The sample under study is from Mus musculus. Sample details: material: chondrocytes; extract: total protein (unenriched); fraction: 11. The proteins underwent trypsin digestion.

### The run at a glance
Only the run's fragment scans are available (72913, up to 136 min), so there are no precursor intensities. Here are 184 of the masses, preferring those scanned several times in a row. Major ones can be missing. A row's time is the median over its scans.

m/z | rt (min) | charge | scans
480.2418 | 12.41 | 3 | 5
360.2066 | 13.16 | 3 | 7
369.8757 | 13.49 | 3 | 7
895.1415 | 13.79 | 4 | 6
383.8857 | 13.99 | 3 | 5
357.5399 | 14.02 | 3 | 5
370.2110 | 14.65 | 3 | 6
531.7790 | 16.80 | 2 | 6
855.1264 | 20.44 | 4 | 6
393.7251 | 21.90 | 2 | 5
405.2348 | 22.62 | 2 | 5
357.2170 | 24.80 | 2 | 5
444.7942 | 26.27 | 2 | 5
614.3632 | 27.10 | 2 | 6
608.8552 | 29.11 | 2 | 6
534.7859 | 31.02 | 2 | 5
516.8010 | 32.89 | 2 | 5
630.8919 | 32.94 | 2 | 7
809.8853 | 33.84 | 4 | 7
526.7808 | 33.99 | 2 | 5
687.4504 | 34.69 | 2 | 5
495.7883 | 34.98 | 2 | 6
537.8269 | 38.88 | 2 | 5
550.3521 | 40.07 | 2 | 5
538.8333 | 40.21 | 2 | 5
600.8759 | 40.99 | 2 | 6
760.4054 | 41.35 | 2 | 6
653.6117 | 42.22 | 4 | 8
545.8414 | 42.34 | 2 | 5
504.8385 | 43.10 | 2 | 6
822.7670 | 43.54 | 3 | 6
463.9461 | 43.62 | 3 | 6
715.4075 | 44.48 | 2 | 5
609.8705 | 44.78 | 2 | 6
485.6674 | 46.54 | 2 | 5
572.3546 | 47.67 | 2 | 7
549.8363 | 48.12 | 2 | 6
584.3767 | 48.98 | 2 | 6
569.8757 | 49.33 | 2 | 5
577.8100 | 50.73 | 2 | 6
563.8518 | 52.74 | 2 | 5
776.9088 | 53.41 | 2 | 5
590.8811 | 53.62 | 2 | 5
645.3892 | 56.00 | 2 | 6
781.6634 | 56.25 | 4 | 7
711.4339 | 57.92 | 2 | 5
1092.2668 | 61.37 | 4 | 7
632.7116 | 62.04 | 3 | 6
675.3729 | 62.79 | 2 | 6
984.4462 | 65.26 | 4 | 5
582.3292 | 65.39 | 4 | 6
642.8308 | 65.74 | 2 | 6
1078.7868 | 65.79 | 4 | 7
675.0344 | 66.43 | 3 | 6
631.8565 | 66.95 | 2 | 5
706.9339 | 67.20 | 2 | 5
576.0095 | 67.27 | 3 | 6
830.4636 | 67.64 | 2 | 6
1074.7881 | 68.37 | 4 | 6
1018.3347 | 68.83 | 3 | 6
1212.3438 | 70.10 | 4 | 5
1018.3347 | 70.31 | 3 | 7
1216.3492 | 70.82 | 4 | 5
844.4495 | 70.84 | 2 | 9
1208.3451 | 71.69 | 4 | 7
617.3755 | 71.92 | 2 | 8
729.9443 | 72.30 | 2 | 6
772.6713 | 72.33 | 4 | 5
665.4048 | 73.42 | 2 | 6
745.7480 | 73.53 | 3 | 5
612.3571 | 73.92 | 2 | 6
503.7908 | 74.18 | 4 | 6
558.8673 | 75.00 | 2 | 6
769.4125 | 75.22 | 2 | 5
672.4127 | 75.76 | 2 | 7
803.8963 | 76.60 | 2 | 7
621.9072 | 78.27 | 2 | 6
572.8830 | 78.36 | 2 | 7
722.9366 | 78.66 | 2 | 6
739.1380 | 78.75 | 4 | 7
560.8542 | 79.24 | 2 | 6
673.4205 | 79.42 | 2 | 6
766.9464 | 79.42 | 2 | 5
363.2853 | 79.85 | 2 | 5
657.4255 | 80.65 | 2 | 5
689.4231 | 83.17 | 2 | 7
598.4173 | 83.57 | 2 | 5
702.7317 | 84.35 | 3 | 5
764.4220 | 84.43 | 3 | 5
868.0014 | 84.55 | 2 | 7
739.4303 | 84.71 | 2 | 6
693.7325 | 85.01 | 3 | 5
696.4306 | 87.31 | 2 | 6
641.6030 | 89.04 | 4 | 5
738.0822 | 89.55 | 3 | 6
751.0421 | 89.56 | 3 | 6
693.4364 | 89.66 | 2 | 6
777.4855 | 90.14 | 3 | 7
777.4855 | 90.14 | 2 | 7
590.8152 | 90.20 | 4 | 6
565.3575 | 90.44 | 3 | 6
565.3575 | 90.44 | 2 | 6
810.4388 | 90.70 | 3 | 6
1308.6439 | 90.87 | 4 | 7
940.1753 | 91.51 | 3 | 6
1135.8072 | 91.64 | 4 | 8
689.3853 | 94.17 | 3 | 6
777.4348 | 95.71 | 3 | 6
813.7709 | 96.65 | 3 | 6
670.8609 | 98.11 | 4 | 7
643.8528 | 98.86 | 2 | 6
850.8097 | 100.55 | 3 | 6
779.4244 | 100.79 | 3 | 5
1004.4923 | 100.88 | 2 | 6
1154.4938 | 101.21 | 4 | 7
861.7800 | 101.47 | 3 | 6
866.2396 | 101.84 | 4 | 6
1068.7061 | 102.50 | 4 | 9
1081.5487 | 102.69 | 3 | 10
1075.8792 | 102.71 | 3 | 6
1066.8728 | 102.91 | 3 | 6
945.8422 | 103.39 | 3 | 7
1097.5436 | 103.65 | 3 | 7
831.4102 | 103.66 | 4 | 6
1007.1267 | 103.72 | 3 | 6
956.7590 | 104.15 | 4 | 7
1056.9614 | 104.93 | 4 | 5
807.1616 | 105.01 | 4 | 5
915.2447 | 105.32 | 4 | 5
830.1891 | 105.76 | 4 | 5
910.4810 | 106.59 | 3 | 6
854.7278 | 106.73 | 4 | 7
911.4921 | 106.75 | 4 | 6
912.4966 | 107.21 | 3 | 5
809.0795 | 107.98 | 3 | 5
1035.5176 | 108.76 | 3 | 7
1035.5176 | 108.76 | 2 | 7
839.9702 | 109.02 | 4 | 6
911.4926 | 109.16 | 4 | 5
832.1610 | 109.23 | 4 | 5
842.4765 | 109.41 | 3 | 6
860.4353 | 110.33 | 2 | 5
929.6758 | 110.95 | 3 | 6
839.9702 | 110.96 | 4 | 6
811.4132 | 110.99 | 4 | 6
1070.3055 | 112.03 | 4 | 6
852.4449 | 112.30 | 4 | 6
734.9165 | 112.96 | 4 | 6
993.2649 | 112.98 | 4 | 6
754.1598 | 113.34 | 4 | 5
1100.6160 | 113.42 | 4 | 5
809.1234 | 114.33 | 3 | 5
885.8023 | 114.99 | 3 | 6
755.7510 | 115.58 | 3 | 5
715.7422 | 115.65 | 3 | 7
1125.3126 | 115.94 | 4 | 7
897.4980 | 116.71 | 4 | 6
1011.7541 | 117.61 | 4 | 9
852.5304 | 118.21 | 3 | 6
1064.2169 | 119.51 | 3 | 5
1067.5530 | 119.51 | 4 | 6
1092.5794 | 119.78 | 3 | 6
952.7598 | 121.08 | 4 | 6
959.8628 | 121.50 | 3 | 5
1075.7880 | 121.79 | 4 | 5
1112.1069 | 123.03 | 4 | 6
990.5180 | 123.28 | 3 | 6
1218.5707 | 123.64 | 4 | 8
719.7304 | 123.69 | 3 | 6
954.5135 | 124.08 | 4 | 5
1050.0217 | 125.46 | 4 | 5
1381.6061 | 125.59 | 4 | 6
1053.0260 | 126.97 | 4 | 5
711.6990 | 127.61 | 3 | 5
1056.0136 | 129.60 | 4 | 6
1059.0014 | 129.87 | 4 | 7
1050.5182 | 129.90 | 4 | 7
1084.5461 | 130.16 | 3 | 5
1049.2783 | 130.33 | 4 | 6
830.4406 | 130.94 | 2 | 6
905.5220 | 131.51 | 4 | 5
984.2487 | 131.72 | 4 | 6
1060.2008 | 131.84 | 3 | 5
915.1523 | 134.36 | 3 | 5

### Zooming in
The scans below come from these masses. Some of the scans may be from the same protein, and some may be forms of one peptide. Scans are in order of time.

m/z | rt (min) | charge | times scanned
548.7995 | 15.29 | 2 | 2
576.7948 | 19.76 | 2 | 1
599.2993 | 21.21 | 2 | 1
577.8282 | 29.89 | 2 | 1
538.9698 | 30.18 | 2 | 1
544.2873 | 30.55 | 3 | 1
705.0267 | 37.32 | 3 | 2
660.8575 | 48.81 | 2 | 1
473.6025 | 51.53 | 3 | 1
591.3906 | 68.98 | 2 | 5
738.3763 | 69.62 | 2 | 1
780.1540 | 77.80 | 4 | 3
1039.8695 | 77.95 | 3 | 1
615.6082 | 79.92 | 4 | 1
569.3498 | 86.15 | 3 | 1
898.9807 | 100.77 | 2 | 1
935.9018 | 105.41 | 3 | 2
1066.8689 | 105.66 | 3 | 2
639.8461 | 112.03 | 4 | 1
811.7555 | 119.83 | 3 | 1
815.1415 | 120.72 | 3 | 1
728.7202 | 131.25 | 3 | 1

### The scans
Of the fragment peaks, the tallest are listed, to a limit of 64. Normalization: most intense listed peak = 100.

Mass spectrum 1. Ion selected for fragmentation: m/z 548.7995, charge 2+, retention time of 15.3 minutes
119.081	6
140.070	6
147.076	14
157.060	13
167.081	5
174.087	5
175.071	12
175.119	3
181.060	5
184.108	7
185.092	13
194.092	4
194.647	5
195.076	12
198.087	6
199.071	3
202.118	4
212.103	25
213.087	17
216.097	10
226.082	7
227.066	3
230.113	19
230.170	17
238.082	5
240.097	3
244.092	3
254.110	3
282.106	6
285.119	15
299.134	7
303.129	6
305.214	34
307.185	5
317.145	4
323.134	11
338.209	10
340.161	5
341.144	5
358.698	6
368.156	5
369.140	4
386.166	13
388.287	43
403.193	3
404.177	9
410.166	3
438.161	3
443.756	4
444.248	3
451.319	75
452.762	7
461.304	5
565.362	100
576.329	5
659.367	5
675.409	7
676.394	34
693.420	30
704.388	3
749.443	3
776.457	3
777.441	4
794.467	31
Putative peptide: SSQTQNK[+304.2071]
Assignment confidence: 0.98
Source protein: Protein SET (Set, Q9EQU5)
Ion assignments: y1 451.319; y2 565.362; y3 693.420; y4 794.467; b2 175.071; b3 303.129; b4 404.177; y3-H2O 675.409; y3-NH3 676.394; y4-H2O 776.457; y4-NH3 777.441; y5-H2O++ 452.762; b2-H2O 157.060; b3-H2O 285.119; b4-H2O 386.166; a2 147.076; internal SQ-H2O 198.087; internal QT-CO 202.118; internal QT-H2O 212.103; internal SQ 216.097; internal QT 230.113; internal SQT-H2O 299.134; internal SQT 317.145; cleaved tag 305.214

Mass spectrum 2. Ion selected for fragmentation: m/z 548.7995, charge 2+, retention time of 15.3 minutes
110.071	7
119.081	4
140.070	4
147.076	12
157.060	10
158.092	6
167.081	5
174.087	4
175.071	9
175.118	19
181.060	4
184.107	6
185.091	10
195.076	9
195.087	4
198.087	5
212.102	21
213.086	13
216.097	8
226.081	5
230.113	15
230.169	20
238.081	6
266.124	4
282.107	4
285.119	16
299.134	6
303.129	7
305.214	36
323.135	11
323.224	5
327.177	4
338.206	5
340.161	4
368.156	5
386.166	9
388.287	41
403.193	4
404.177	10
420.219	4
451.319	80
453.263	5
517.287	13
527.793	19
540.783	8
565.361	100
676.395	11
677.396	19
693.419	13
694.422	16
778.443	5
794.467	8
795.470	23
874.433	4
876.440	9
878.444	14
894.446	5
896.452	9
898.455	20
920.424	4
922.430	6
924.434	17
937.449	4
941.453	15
The same precursor as scan 1 and at about the same time. Recurring here: that scan's b2, b3, b4, y1, y2, y3 and y4.
Putative peptide: SSQTQNK[+304.2071]
Assignment confidence: 0.98
Source protein: Protein SET (Set, Q9EQU5)
Ion assignments: y1 451.319; y2 565.361; y3 693.419; y4 794.467; b2 175.071; b3 303.129; b4 404.177; y3-NH3 676.395; b2-H2O 157.060; b3-H2O 285.119; b4-H2O 386.166; a2 147.076; cleaved tag 305.214

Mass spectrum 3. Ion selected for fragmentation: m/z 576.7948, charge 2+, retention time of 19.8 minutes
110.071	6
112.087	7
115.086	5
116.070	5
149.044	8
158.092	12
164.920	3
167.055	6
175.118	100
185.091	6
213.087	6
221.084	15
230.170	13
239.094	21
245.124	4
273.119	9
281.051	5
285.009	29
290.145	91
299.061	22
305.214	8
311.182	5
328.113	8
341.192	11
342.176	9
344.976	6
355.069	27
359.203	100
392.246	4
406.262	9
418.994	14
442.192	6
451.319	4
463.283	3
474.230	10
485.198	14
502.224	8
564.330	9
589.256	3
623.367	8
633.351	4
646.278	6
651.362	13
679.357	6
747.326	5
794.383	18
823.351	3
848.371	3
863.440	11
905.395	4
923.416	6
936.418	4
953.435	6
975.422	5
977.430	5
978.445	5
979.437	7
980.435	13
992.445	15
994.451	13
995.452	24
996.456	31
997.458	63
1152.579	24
Putative peptide: [+304.2071]-TTGSPDDR
Assignment confidence: 0.90
Source protein: Cerebral cavernous malformations protein 2 homolog (Ccm2, Q8K2Y9)
Ion assignments: y1 175.118; y2 290.145; y4 502.224; y5 589.256; y6 646.278; y7 747.326; b1 406.262; b3 564.330; b4 651.362; b6 863.440; y1-NH3 158.092; y2-NH3 273.119; y4-NH3 485.198; b4-H2O 633.351; a4 623.367; p 1152.579; internal PDD 328.113; immonium R-NH3 112.087; cleaved tag 305.214

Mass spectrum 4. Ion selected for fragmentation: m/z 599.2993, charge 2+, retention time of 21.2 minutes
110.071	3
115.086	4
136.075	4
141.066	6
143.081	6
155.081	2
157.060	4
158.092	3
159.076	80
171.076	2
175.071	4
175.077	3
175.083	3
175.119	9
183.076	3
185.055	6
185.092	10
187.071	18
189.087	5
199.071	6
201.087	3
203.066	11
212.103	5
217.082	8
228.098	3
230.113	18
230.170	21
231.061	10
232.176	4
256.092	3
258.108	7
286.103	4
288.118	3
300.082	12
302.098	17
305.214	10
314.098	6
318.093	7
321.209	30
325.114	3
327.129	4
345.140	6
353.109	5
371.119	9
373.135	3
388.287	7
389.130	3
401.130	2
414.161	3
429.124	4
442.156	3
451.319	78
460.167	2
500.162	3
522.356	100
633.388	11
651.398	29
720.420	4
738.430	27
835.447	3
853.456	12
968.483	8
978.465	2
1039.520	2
Putative peptide: SAADDSEAK[+304.2071]
Assignment confidence: 0.99
Source protein: Nucleoprotein TPR (Tpr, F6ZDS4)
Ion assignments: y1 451.319; y2 522.356; y3 651.398; y4 738.430; y5 853.456; y6 968.483; y7 1039.520; b2 159.076; b3 230.113; b4 345.140; b5 460.167; y3-H2O 633.388; y4-H2O 720.420; y5-H2O 835.447; b2-H2O 141.066; b3-H2O 212.103; b4-H2O 327.129; b5-H2O 442.156; internal AA-CO 115.086; internal AA 143.081; internal DS-CO 175.071; internal EA-H2O 183.076; internal DS-H2O 185.055; internal AD 187.071; internal SE-CO 189.087; internal SE-H2O 199.071; internal EA 201.087; internal DS 203.066; internal SE 217.082; internal DD 231.061; internal AAD 258.108; internal SEA 288.118; internal DDS-H2O 300.082; internal ADD 302.098; internal DDS 318.093; internal AADD 373.135; internal ADDS 389.130; cleaved tag 305.214

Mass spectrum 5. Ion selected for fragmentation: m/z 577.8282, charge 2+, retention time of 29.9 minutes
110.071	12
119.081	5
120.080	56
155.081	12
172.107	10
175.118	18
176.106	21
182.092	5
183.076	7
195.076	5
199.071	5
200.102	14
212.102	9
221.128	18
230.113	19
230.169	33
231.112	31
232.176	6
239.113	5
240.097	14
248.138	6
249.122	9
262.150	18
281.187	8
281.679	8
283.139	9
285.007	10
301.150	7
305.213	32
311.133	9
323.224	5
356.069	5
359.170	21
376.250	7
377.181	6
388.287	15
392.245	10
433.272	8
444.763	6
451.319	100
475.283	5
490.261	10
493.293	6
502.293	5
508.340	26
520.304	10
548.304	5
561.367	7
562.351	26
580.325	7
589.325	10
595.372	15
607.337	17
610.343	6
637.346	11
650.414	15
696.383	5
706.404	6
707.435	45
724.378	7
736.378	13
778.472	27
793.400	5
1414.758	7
Putative peptide: FTQAGAQK[+304.2071]
Assignment confidence: 0.99
Source protein: Zinc finger protein 638 (Znf638, Q61464)
Ion assignments: y1 451.319; y3 650.414; y4 707.435; y5 778.472; b2 249.122; b3 377.181; y2-H2O 561.367; y2-NH3 562.351; b2-H2O 231.112; b3-H2O 359.170; a2 221.128; internal AGA 200.102; internal TQA-H2O 283.139; internal TQA 301.150; immonium F 120.080; cleaved tag 305.213

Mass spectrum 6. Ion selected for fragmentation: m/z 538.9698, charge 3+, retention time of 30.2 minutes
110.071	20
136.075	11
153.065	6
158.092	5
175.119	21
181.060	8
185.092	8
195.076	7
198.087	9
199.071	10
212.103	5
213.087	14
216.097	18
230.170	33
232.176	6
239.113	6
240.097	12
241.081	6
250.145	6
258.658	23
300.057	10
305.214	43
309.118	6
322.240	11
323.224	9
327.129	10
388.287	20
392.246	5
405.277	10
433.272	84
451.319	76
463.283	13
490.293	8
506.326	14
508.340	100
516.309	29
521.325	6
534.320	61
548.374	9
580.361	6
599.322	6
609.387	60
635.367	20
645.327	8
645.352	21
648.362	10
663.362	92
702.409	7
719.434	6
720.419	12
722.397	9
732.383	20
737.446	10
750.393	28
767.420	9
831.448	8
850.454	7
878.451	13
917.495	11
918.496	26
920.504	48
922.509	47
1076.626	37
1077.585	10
Putative peptide: [+304.2071]-QTESQQTGK[+304.2071]
Assignment confidence: 0.99
Source protein: Terminal uridylyltransferase 4 (Tut4, B2RX14)
Ion assignments: y1 451.319; y2 508.340; y3 609.387; y4 737.446; b1 433.272; b2 534.320; b3 663.362; b4 750.393; b5 878.451; y4-H2O 719.434; y4-NH3 720.419; b2-H2O 516.309; b3-H2O 645.352; b4-H2O 732.383; a1 405.277; a2 506.326; a3 635.367; a4 722.397; a5 850.454; internal SQ-H2O 198.087; internal SQ 216.097; cleaved tag 305.214

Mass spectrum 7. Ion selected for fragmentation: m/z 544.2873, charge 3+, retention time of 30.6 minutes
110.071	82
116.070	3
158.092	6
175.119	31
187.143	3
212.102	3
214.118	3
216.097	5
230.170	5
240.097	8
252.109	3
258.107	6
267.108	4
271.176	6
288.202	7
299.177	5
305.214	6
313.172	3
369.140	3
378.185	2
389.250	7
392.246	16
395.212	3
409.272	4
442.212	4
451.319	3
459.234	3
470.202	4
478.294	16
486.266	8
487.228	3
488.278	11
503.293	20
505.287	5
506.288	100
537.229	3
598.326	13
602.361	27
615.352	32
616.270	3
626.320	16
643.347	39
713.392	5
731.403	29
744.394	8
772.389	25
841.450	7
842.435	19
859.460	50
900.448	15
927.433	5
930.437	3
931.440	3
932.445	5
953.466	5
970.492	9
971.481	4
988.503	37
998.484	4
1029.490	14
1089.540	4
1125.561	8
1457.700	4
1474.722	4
Putative peptide: [+304.2071]-SNHEQEVNTLR
Assignment confidence: 0.99
Ion assignments: y1 175.119; y2 288.202; y3 389.250; y4 503.293; y5 602.361; y6 731.403; y7 859.460; y8 988.503; y9 1125.561; b1 392.246; b2 506.288; b3 643.347; b4 772.389; b5 900.448; b6 1029.490; y1-NH3 158.092; y2-NH3 271.176; y4-NH3 486.266; y6-H2O 713.392; y7-H2O 841.450; y7-NH3 842.435; y8-H2O 970.492; y8-NH3 971.481; b2-H2O 488.278; b3-NH3 626.320; b3-H2O++ 313.172; b4-NH3++ 378.185; b5-NH3++ 442.212; a2 478.294; a3 615.352; a4 744.394; internal VN 214.118; internal NT 216.097; internal EQ-H2O 240.097; internal NH 252.109; internal EQ 258.107; internal HE 267.108; immonium H 110.071; cleaved tag 305.214

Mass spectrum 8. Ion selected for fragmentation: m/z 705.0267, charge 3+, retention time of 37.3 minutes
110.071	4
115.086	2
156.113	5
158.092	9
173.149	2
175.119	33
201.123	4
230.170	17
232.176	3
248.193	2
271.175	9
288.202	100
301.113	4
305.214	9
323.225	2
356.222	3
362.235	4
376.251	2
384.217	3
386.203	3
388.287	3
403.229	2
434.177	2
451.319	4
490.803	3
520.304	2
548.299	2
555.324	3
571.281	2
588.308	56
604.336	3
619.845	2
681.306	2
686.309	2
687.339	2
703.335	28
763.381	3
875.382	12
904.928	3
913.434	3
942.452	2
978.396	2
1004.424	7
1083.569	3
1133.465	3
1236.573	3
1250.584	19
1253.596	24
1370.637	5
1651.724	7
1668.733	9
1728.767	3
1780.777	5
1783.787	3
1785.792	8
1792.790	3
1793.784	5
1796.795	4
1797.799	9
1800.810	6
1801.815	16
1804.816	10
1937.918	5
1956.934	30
Putative peptide: [+304.2071]-GGEK[+304.2071]EEGDDGQDLR
Assignment confidence: 0.99
Source protein: A-kinase anchor protein 13 (Akap13, E9Q394)
Ion assignments: y1 175.119; y2 288.202; y3 403.229; y5 588.308; y6 703.335; y8 875.382; y9 1004.424; y10 1133.465; b1 362.235; b3 548.299; b4++ 490.803; b5++ 555.324; b6++ 619.845; b9++ 763.381; b12++ 913.434; y1-NH3 158.092; y2-NH3 271.175; y3-NH3 386.203; y5-NH3 571.281; y6-NH3 686.309; b12-NH3++ 904.928; a3 520.304; internal DGQ 301.113; cleaved tag 305.214

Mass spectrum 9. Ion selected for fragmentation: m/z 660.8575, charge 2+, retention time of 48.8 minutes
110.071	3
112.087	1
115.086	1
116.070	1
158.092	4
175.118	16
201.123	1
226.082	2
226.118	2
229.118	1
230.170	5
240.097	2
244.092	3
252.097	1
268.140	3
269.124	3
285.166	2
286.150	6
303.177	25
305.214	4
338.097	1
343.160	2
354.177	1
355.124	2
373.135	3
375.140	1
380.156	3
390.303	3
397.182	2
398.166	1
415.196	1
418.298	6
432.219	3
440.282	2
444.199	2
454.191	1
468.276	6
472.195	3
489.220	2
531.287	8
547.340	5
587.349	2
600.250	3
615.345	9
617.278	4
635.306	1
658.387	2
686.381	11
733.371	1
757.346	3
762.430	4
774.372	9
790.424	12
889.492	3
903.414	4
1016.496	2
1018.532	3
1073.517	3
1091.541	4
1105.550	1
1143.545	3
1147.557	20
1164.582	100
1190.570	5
Putative peptide: [+304.2071]-LENEVEQR
Assignment confidence: 0.99
Source protein: Nucleoprotein TPR (Tpr, F6ZDS4)
Ion assignments: y1 175.118; y2 303.177; y3 432.219; y4 531.287; y6 774.372; y7 903.414; b1 418.298; b2 547.340; b4 790.424; b5 889.492; b6 1018.532; y1-NH3 158.092; y2-H2O 285.166; y2-NH3 286.150; y3-NH3 415.196; y6-NH3 757.346; a1 390.303; a4 762.430; internal NEV 343.160; internal ENE-H2O 355.124; internal ENE 373.135; immonium R-NH3 112.087; cleaved tag 305.214

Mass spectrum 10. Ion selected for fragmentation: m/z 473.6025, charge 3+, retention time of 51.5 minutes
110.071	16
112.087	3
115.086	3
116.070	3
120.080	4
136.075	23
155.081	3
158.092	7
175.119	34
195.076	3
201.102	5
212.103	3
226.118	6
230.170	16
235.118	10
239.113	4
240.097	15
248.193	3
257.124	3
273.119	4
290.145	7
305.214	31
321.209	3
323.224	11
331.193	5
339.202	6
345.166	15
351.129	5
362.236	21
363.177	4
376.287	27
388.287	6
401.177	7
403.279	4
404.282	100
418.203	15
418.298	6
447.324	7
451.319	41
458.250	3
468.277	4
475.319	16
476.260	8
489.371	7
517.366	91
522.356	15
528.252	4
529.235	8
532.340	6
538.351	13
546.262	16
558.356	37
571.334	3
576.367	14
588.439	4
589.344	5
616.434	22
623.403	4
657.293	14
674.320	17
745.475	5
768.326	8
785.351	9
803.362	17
Putative peptide: [+304.2071]-VLVEQQQDR
Assignment confidence: 0.99
Source protein: Protein DDI1 homolog 2 (Ddi2, A2ADY9)
Ion assignments: y1 175.119; y2 290.145; y3 418.203; y4 546.262; y5 674.320; y6 803.362; b1 404.282; b2 517.366; b3 616.434; b4 745.475; y1-NH3 158.092; y2-NH3 273.119; y3-NH3 401.177; y4-H2O 528.252; y4-NH3 529.235; y5-NH3 657.293; y6-H2O 785.351; a1 376.287; a2 489.371; a3 588.439; internal QQ 257.124; immonium R-NH3 112.087; cleaved tag 305.214

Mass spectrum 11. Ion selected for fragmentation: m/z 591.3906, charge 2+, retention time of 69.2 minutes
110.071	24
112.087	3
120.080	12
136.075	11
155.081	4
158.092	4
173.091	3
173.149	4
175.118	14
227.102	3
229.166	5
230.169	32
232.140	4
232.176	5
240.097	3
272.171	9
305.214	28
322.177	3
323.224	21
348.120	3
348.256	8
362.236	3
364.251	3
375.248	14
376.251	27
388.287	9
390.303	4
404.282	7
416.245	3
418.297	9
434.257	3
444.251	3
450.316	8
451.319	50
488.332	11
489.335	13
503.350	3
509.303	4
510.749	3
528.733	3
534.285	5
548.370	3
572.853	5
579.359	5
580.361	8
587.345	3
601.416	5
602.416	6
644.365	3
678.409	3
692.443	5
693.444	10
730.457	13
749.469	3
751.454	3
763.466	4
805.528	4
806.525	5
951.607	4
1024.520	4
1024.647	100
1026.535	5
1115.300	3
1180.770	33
Putative peptide: no peptide assigned

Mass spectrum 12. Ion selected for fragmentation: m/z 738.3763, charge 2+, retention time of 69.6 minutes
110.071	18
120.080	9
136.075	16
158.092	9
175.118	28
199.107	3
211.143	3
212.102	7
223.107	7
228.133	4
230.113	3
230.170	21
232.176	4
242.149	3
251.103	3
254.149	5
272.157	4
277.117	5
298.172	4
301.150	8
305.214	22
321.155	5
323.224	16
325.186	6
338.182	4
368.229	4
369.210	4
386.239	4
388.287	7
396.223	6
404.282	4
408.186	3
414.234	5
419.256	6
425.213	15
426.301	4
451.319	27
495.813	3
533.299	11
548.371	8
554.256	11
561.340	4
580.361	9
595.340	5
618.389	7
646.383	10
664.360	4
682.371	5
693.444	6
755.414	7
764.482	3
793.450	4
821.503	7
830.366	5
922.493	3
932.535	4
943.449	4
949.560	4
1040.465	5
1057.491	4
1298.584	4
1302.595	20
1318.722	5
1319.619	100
Putative peptide: [+304.2071]-NNIFEESYR
Assignment confidence: 0.99
Source protein: E3 ubiquitin-protein ligase NEDD4-like (Nedd4l, Q8CFI0)
Ion assignments: y1 175.118; y2 338.182; y3 425.213; y4 554.256; y6 830.366; y7 943.449; y8 1057.491; b1 419.256; b2 533.299; b3 646.383; b4 793.450; b5 922.493; y1-NH3 158.092; y2-NH3 321.155; y3-NH3 408.186; y8-NH3 1040.465; a3 618.389; immonium F 120.080; immonium Y 136.075; cleaved tag 305.214

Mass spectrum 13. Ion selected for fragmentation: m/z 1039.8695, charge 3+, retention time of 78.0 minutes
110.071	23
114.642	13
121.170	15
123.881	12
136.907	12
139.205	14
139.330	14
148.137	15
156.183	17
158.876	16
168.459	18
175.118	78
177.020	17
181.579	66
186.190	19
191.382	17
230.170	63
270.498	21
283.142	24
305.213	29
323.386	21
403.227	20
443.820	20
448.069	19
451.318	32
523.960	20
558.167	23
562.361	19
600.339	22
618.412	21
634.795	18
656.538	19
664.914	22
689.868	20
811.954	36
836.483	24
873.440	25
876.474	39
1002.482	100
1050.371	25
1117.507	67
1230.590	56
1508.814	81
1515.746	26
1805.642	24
Putative peptide: [+304.2071]-GEK[+304.2071]EQQEAIEHIDEVQNEIDR
Assignment confidence: 0.90
Source protein: Protein SET (Set, Q9EQU5)
Ion assignments: y1 175.118; y3 403.227; y7 873.440; y8 1002.482; y9 1117.507; y10 1230.590; b8 1508.814; immonium H 110.071; cleaved tag 305.213

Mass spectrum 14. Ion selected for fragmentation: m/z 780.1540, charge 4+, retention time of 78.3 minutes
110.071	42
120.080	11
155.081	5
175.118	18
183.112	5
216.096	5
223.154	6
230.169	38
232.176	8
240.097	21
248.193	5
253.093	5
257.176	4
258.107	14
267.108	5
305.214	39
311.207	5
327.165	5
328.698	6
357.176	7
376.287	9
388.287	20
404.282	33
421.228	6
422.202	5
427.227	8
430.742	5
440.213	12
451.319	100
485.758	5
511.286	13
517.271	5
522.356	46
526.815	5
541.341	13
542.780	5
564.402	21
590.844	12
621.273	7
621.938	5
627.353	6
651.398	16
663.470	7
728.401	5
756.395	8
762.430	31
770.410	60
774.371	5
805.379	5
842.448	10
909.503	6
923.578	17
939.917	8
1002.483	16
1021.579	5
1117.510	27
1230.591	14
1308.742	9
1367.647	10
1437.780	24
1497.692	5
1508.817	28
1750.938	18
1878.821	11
Same neutral mass as scan 13, at another charge and at about the same time. Shared peaks include scan 13's b8, y1, y8, y9 and y10.
Putative peptide: [+304.2071]-GEK[+304.2071]EQQEAIEHIDEVQNEIDR
Assignment confidence: 0.98
Source protein: Protein SET (Set, Q9EQU5)
Ion assignments: y1 175.118; y6 774.371; y8 1002.483; y9 1117.510; y10 1230.591; y11 1367.647; b3 923.578; b4++ 526.815; b5++ 590.844; b6 1308.742; b7 1437.780; b8 1508.817; b10 1750.938; internal EVQ 357.176; immonium H 110.071; cleaved tag 305.214

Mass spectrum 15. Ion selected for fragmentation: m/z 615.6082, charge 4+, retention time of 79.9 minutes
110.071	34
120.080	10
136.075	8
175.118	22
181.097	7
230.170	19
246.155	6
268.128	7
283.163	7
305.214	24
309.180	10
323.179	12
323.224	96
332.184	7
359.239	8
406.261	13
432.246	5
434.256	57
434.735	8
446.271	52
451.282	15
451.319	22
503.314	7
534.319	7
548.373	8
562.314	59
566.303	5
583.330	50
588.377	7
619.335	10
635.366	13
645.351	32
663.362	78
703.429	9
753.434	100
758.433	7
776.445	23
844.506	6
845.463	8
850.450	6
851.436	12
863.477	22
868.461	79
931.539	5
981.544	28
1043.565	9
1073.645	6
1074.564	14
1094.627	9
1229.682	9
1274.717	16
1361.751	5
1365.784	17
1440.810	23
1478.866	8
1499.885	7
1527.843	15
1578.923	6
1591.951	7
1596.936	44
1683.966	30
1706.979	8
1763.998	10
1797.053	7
Putative peptide: [+304.2071]-TQELSSNPPLATILIPPHAR
Assignment confidence: 0.65
Source protein: Glycogen synthase kinase-3 beta (Gsk3b, Q9WV60), if the peptide is right
Ion assignments: y1 175.118; y2 246.155; b1 406.261; b2 534.319; b3 663.362; b4 776.445; b5 863.477; b3-H2O 645.351; b4-H2O 758.433; b5-H2O 845.463; a3 635.366; immonium H 110.071; cleaved tag 305.214

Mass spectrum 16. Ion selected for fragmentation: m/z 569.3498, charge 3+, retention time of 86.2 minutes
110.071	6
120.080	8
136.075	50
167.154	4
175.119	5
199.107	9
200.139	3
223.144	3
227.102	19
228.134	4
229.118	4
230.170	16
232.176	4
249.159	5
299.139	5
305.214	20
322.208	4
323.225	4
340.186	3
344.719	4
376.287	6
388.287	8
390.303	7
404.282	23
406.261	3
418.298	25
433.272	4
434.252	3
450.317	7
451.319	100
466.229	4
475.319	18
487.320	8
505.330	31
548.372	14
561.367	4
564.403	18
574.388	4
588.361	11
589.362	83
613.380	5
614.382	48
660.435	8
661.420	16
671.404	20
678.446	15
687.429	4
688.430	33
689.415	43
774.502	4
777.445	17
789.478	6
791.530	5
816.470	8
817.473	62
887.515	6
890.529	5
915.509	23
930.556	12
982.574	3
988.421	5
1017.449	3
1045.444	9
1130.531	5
Putative peptide: [+304.2071]-ISPSPELNLK[+304.2071]
Assignment confidence: 0.99
Source protein: Zinc finger protein 638 (Znf638, Q61464)
Ion assignments: y1 451.319; y2 564.403; y3 678.446; y4 791.530; b1 418.298; b2 505.330; b4 689.415; b6 915.509; y3-H2O 660.435; y3-NH3 661.420; y4-NH3 774.502; b2-H2O 487.320; b4-H2O 671.404; a1 390.303; a3 574.388; a6 887.515; internal PEL 340.186; cleaved tag 305.214
Probable co-eluting peptide: [+304.2071]-VANVELYYK[+304.2071] [z=3] - b2 475.319; b3 589.362; y2 614.382; b4 688.430; y3 777.445; b5 817.473; y4 890.529; b6 930.556

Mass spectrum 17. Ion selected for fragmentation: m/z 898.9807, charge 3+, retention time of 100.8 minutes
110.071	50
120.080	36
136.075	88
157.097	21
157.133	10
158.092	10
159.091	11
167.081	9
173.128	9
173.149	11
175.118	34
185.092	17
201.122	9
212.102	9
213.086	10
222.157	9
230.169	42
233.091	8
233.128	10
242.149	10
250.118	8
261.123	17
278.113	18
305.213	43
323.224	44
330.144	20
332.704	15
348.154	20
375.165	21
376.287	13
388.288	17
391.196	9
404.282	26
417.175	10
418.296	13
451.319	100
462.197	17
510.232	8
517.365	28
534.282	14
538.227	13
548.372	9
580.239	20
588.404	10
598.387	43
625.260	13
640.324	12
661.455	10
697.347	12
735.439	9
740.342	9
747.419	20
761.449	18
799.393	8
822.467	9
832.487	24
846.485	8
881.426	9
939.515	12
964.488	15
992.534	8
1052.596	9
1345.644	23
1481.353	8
Putative peptide: no peptide assigned

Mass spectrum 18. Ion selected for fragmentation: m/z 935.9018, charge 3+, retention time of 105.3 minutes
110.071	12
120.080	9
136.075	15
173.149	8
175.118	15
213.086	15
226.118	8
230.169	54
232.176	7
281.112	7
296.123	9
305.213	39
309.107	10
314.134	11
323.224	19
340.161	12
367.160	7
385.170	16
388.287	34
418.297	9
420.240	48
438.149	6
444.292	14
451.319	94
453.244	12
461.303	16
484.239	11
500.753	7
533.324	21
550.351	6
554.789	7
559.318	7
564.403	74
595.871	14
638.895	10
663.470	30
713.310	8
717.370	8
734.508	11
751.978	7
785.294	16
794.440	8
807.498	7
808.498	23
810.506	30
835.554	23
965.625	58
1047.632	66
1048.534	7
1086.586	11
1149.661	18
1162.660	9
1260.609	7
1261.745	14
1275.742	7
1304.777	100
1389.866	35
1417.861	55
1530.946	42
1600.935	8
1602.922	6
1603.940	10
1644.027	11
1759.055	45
Putative peptide: [+304.2071]-DIK[+304.2071]PQNLLLDPDTAVLK[+304.2071]
Assignment confidence: 0.99
Source protein: Glycogen synthase kinase-3 beta (Gsk3b, Q9WV60)
Ion assignments: y1 451.319; y2 564.403; y3 663.470; y4 734.508; y5 835.554; y7 1047.632; y8 1162.660; y9 1275.742; b1 420.240; b2 533.324; b3 965.625; b5++ 595.871; b6 1304.777; b7 1417.861; b8 1530.946; b9 1644.027; b10 1759.055; a7 1389.866; internal DP 213.086; internal PQ 226.118; internal PDT-H2O 296.123; internal PDT 314.134; internal PQN 340.161; internal PDTA 385.170; internal PQNL 453.244; internal PDTAV 484.239; cleaved tag 305.213

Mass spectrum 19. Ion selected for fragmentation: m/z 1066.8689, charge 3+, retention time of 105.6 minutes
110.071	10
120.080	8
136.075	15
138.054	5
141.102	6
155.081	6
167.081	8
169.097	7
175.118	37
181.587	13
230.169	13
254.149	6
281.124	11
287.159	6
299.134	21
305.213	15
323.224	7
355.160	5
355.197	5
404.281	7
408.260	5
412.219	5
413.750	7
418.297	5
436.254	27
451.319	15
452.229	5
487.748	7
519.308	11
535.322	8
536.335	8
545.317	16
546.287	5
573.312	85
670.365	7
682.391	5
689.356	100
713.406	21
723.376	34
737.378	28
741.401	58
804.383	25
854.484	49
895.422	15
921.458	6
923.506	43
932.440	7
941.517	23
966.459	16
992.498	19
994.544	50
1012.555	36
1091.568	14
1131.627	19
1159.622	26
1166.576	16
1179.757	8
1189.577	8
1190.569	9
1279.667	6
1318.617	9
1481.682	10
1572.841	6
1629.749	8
Putative peptide: [+304.2071]-MHPALSAFPSNIFYEGSLQN[+0.9840]GVTAADR
Assignment confidence: 0.99
Source protein: Regulator of nonsense transcripts 1 (Upf1, Q9EPU0)
Ion assignments: y1 175.118; y7 689.356; y8 804.383; y9 932.440; y12 1189.577; y13 1318.617; y14 1481.682; b1 436.254; b2 573.312; b2++ 287.159; b3 670.365; b4 741.401; b5 854.484; b6 941.517; b7 1012.555; b8 1159.622; b6-H2O 923.506; b7-H2O 994.544; a1 408.260; a2 545.317; a4 713.406; a8 1131.627; internal PA-CO 141.102; internal PA 169.097; internal PSN-H2O 281.124; internal PSN 299.134; internal PSNI 412.219; immonium H 110.071; immonium F 120.080; immonium Y 136.075; cleaved tag 305.213

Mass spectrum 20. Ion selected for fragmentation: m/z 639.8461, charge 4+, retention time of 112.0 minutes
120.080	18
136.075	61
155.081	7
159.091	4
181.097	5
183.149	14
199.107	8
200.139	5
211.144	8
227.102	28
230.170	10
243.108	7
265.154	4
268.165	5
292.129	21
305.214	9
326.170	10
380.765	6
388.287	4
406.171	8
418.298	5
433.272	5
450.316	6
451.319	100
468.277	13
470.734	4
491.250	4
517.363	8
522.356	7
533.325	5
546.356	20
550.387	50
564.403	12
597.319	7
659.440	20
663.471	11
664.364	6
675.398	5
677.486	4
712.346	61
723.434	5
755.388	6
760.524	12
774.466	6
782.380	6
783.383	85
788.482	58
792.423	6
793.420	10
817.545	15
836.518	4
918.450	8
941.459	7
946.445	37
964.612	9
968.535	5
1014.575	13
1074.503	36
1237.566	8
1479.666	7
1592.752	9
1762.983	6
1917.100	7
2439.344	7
Putative peptide: [+304.2071]-YEDAYQYQNIFGPLVK[+304.2071]
Assignment confidence: 0.99
Source protein: Regulator of nonsense transcripts 1 (Upf1, Q9EPU0)
Ion assignments: y1 451.319; y2 550.387; y3 663.471; y4 760.524; y4++ 380.765; y5 817.545; y6 964.612; b1 468.277; b2 597.319; b3 712.346; b4 783.383; b5 946.445; b6 1074.503; b7 1237.566; b9 1479.666; b10 1592.752; a4 755.388; a5 918.450; internal GP 155.081; internal PL-CO 183.149; internal PL 211.144; internal QN 243.108; internal GPL 268.165; internal YQ 292.129; internal YQN 406.171; immonium F 120.080; immonium Y 136.075; cleaved tag 305.214

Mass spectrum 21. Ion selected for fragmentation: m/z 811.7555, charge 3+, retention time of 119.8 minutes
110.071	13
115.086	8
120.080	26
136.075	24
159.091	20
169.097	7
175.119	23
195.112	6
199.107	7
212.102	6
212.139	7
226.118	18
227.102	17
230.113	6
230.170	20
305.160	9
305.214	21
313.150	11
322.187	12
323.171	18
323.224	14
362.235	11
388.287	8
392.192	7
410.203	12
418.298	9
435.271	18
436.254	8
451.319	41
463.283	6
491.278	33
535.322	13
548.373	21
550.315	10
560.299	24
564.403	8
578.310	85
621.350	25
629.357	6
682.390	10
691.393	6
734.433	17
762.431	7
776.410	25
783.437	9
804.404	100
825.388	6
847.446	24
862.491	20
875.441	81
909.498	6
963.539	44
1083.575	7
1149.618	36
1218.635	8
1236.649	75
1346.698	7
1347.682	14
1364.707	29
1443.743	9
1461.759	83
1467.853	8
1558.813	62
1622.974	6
Putative peptide: [+304.2071]-GESPEAPPQSWTQLWLFR
Assignment confidence: 0.99
Source protein: Adenosine 3'-phospho 5'-phosphosulfate transporter 1 (Slc35b2, Q91ZN5)
Ion assignments: y1 175.119; y2 322.187; y3 435.271; y4 621.350; y5 734.433; y6 862.491; y7 963.539; y8 1149.618; y9 1236.649; y10 1364.707; y11 1461.759; y12 1558.813; b1 362.235; b2 491.278; b3 578.310; b5 804.404; b6 875.441; y2-NH3 305.160; y9-H2O 1218.635; y10-H2O 1346.698; y10-NH3 1347.682; y11-H2O 1443.743; b3-H2O 560.299; a2 463.283; a3 550.315; a5 776.410; a6 847.446; internal AP 169.097; internal PP 195.112; internal PE-CO 199.107; internal TQ-H2O 212.102; internal PQ 226.118; internal PE 227.102; internal TQ 230.113; internal PQS 313.150; internal PPQ 323.171; internal PPQS 410.203; immonium F 120.080; immonium W 159.091; cleaved tag 305.214

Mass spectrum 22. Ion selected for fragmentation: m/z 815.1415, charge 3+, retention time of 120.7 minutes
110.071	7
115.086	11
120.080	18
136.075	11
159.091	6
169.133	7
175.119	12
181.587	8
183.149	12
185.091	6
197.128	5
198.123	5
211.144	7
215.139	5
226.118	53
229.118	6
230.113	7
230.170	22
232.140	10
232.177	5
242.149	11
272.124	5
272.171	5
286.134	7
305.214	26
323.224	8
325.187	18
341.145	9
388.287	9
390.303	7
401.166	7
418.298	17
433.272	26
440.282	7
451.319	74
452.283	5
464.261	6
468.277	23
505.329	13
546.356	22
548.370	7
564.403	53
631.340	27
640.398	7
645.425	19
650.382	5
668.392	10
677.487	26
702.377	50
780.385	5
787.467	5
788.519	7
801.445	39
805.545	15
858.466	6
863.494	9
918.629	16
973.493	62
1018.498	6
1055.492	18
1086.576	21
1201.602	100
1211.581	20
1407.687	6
Putative peptide: [+304.2071]-YYAVGDIDPQVIQLLK[+304.2071]
Assignment confidence: 0.99
Source protein: PAX-interacting protein 1 (Paxip1, Q6NZQ4)
Ion assignments: y1 451.319; y2 564.403; y3 677.487; y4 805.545; y5 918.629; b1 468.277; b2 631.340; b3 702.377; b4 801.445; b5 858.466; b6 973.493; b7 1086.576; b8 1201.602; y4-NH3 788.519; a1 440.282; internal PQ-CO 198.123; internal PQ 226.118; internal DI 229.118; internal IQ 242.149; internal VGD 272.124; internal PQV 325.187; internal DPQ 341.145; internal GDID 401.166; immonium Y 136.075; cleaved tag 305.214

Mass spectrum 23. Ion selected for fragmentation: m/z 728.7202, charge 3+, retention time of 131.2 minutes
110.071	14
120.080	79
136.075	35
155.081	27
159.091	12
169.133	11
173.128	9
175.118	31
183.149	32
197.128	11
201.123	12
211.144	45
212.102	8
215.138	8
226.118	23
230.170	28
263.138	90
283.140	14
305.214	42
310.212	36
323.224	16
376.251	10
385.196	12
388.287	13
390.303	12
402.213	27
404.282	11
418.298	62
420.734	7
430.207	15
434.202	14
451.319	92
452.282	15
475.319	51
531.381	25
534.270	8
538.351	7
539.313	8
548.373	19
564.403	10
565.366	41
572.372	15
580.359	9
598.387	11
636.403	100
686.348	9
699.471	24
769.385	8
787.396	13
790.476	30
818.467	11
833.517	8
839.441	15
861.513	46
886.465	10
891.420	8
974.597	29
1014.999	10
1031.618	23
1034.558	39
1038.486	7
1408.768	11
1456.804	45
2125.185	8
Putative peptide: [+304.2071]-LFAPGALGPGSGYPGAGFPF
Assignment confidence: 0.90
Source protein: Retinoic acid receptor gamma (Rarg, P18911)
Ion assignments: y2 263.138; b1 418.298; b2 565.366; b3 636.403; b5 790.476; b6 861.513; b7 974.597; b8 1031.618; a1 390.303; a6 833.517; internal GPG 212.102; internal APG 226.118; internal PGAG 283.140; internal PGAGF 430.207; immonium F 120.080; immonium Y 136.075; cleaved tag 305.214

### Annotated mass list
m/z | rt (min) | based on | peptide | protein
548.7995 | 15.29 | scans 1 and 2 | SSQTQNK[+304.2071] | Set
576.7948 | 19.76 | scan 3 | [+304.2071]-TTGSPDDR | Ccm2
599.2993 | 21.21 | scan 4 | SAADDSEAK[+304.2071] | Tpr
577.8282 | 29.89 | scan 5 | FTQAGAQK[+304.2071] | Znf638
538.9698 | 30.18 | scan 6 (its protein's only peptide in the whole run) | [+304.2071]-QTESQQTGK[+304.2071] | Tut4 (rests on one peptide)
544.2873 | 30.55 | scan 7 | [+304.2071]-SNHEQEVNTLR | -
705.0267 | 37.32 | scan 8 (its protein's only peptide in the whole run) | [+304.2071]-GGEK[+304.2071]EEGDDGQDLR | Akap13 (rests on one peptide)
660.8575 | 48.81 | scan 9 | [+304.2071]-LENEVEQR | Tpr
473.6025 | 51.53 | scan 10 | [+304.2071]-VLVEQQQDR | Ddi2
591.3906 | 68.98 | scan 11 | no label | -
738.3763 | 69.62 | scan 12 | [+304.2071]-NNIFEESYR | Nedd4l
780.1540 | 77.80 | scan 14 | [+304.2071]-GEK[+304.2071]EQQEAIEHIDEVQNEIDR | Set
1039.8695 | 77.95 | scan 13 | [+304.2071]-GEK[+304.2071]EQQEAIEHIDEVQNEIDR | Set
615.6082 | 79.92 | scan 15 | [+304.2071]-TQELSSNPPLATILIPPHAR (uncertain) | Gsk3b, if the peptide is right
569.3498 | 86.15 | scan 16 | [+304.2071]-ISPSPELNLK[+304.2071] | Znf638
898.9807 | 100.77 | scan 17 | no label | -
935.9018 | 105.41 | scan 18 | [+304.2071]-DIK[+304.2071]PQNLLLDPDTAVLK[+304.2071] | Gsk3b
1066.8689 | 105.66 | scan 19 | [+304.2071]-MHPALSAFPSNIFYEGSLQN[+0.9840]GVTAADR | Upf1
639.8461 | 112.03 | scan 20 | [+304.2071]-YEDAYQYQNIFGPLVK[+304.2071] | Upf1
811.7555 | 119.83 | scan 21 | [+304.2071]-GESPEAPPQSWTQLWLFR | Slc35b2
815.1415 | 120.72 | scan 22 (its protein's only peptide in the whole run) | [+304.2071]-YYAVGDIDPQVIQLLK[+304.2071] | Paxip1 (rests on one peptide)
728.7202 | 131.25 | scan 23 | [+304.2071]-LFAPGALGPGSGYPGAGFPF | Rarg

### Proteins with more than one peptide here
- Scans 1, 2, 13 and 14: 2 peptides of Protein SET (Set, Q9EQU5). These scans cover residues 36-56 and 182-188 of its 289 residues.
- Scans 4 and 9: 2 peptides of Nucleoprotein TPR (Tpr, F6ZDS4). These scans cover residues 365-373 and 929-936 of its 2431 residues.
- Scans 5 and 16: 2 peptides of Zinc finger protein 638 (Znf638, Q61464). These scans cover residues 394-401 and 1568-1577 of its 1960 residues.
- Scans 19 and 20: 2 peptides of Regulator of nonsense transcripts 1 (Upf1, Q9EPU0). These scans cover residues 291-306 and 710-736 of its 1124 residues.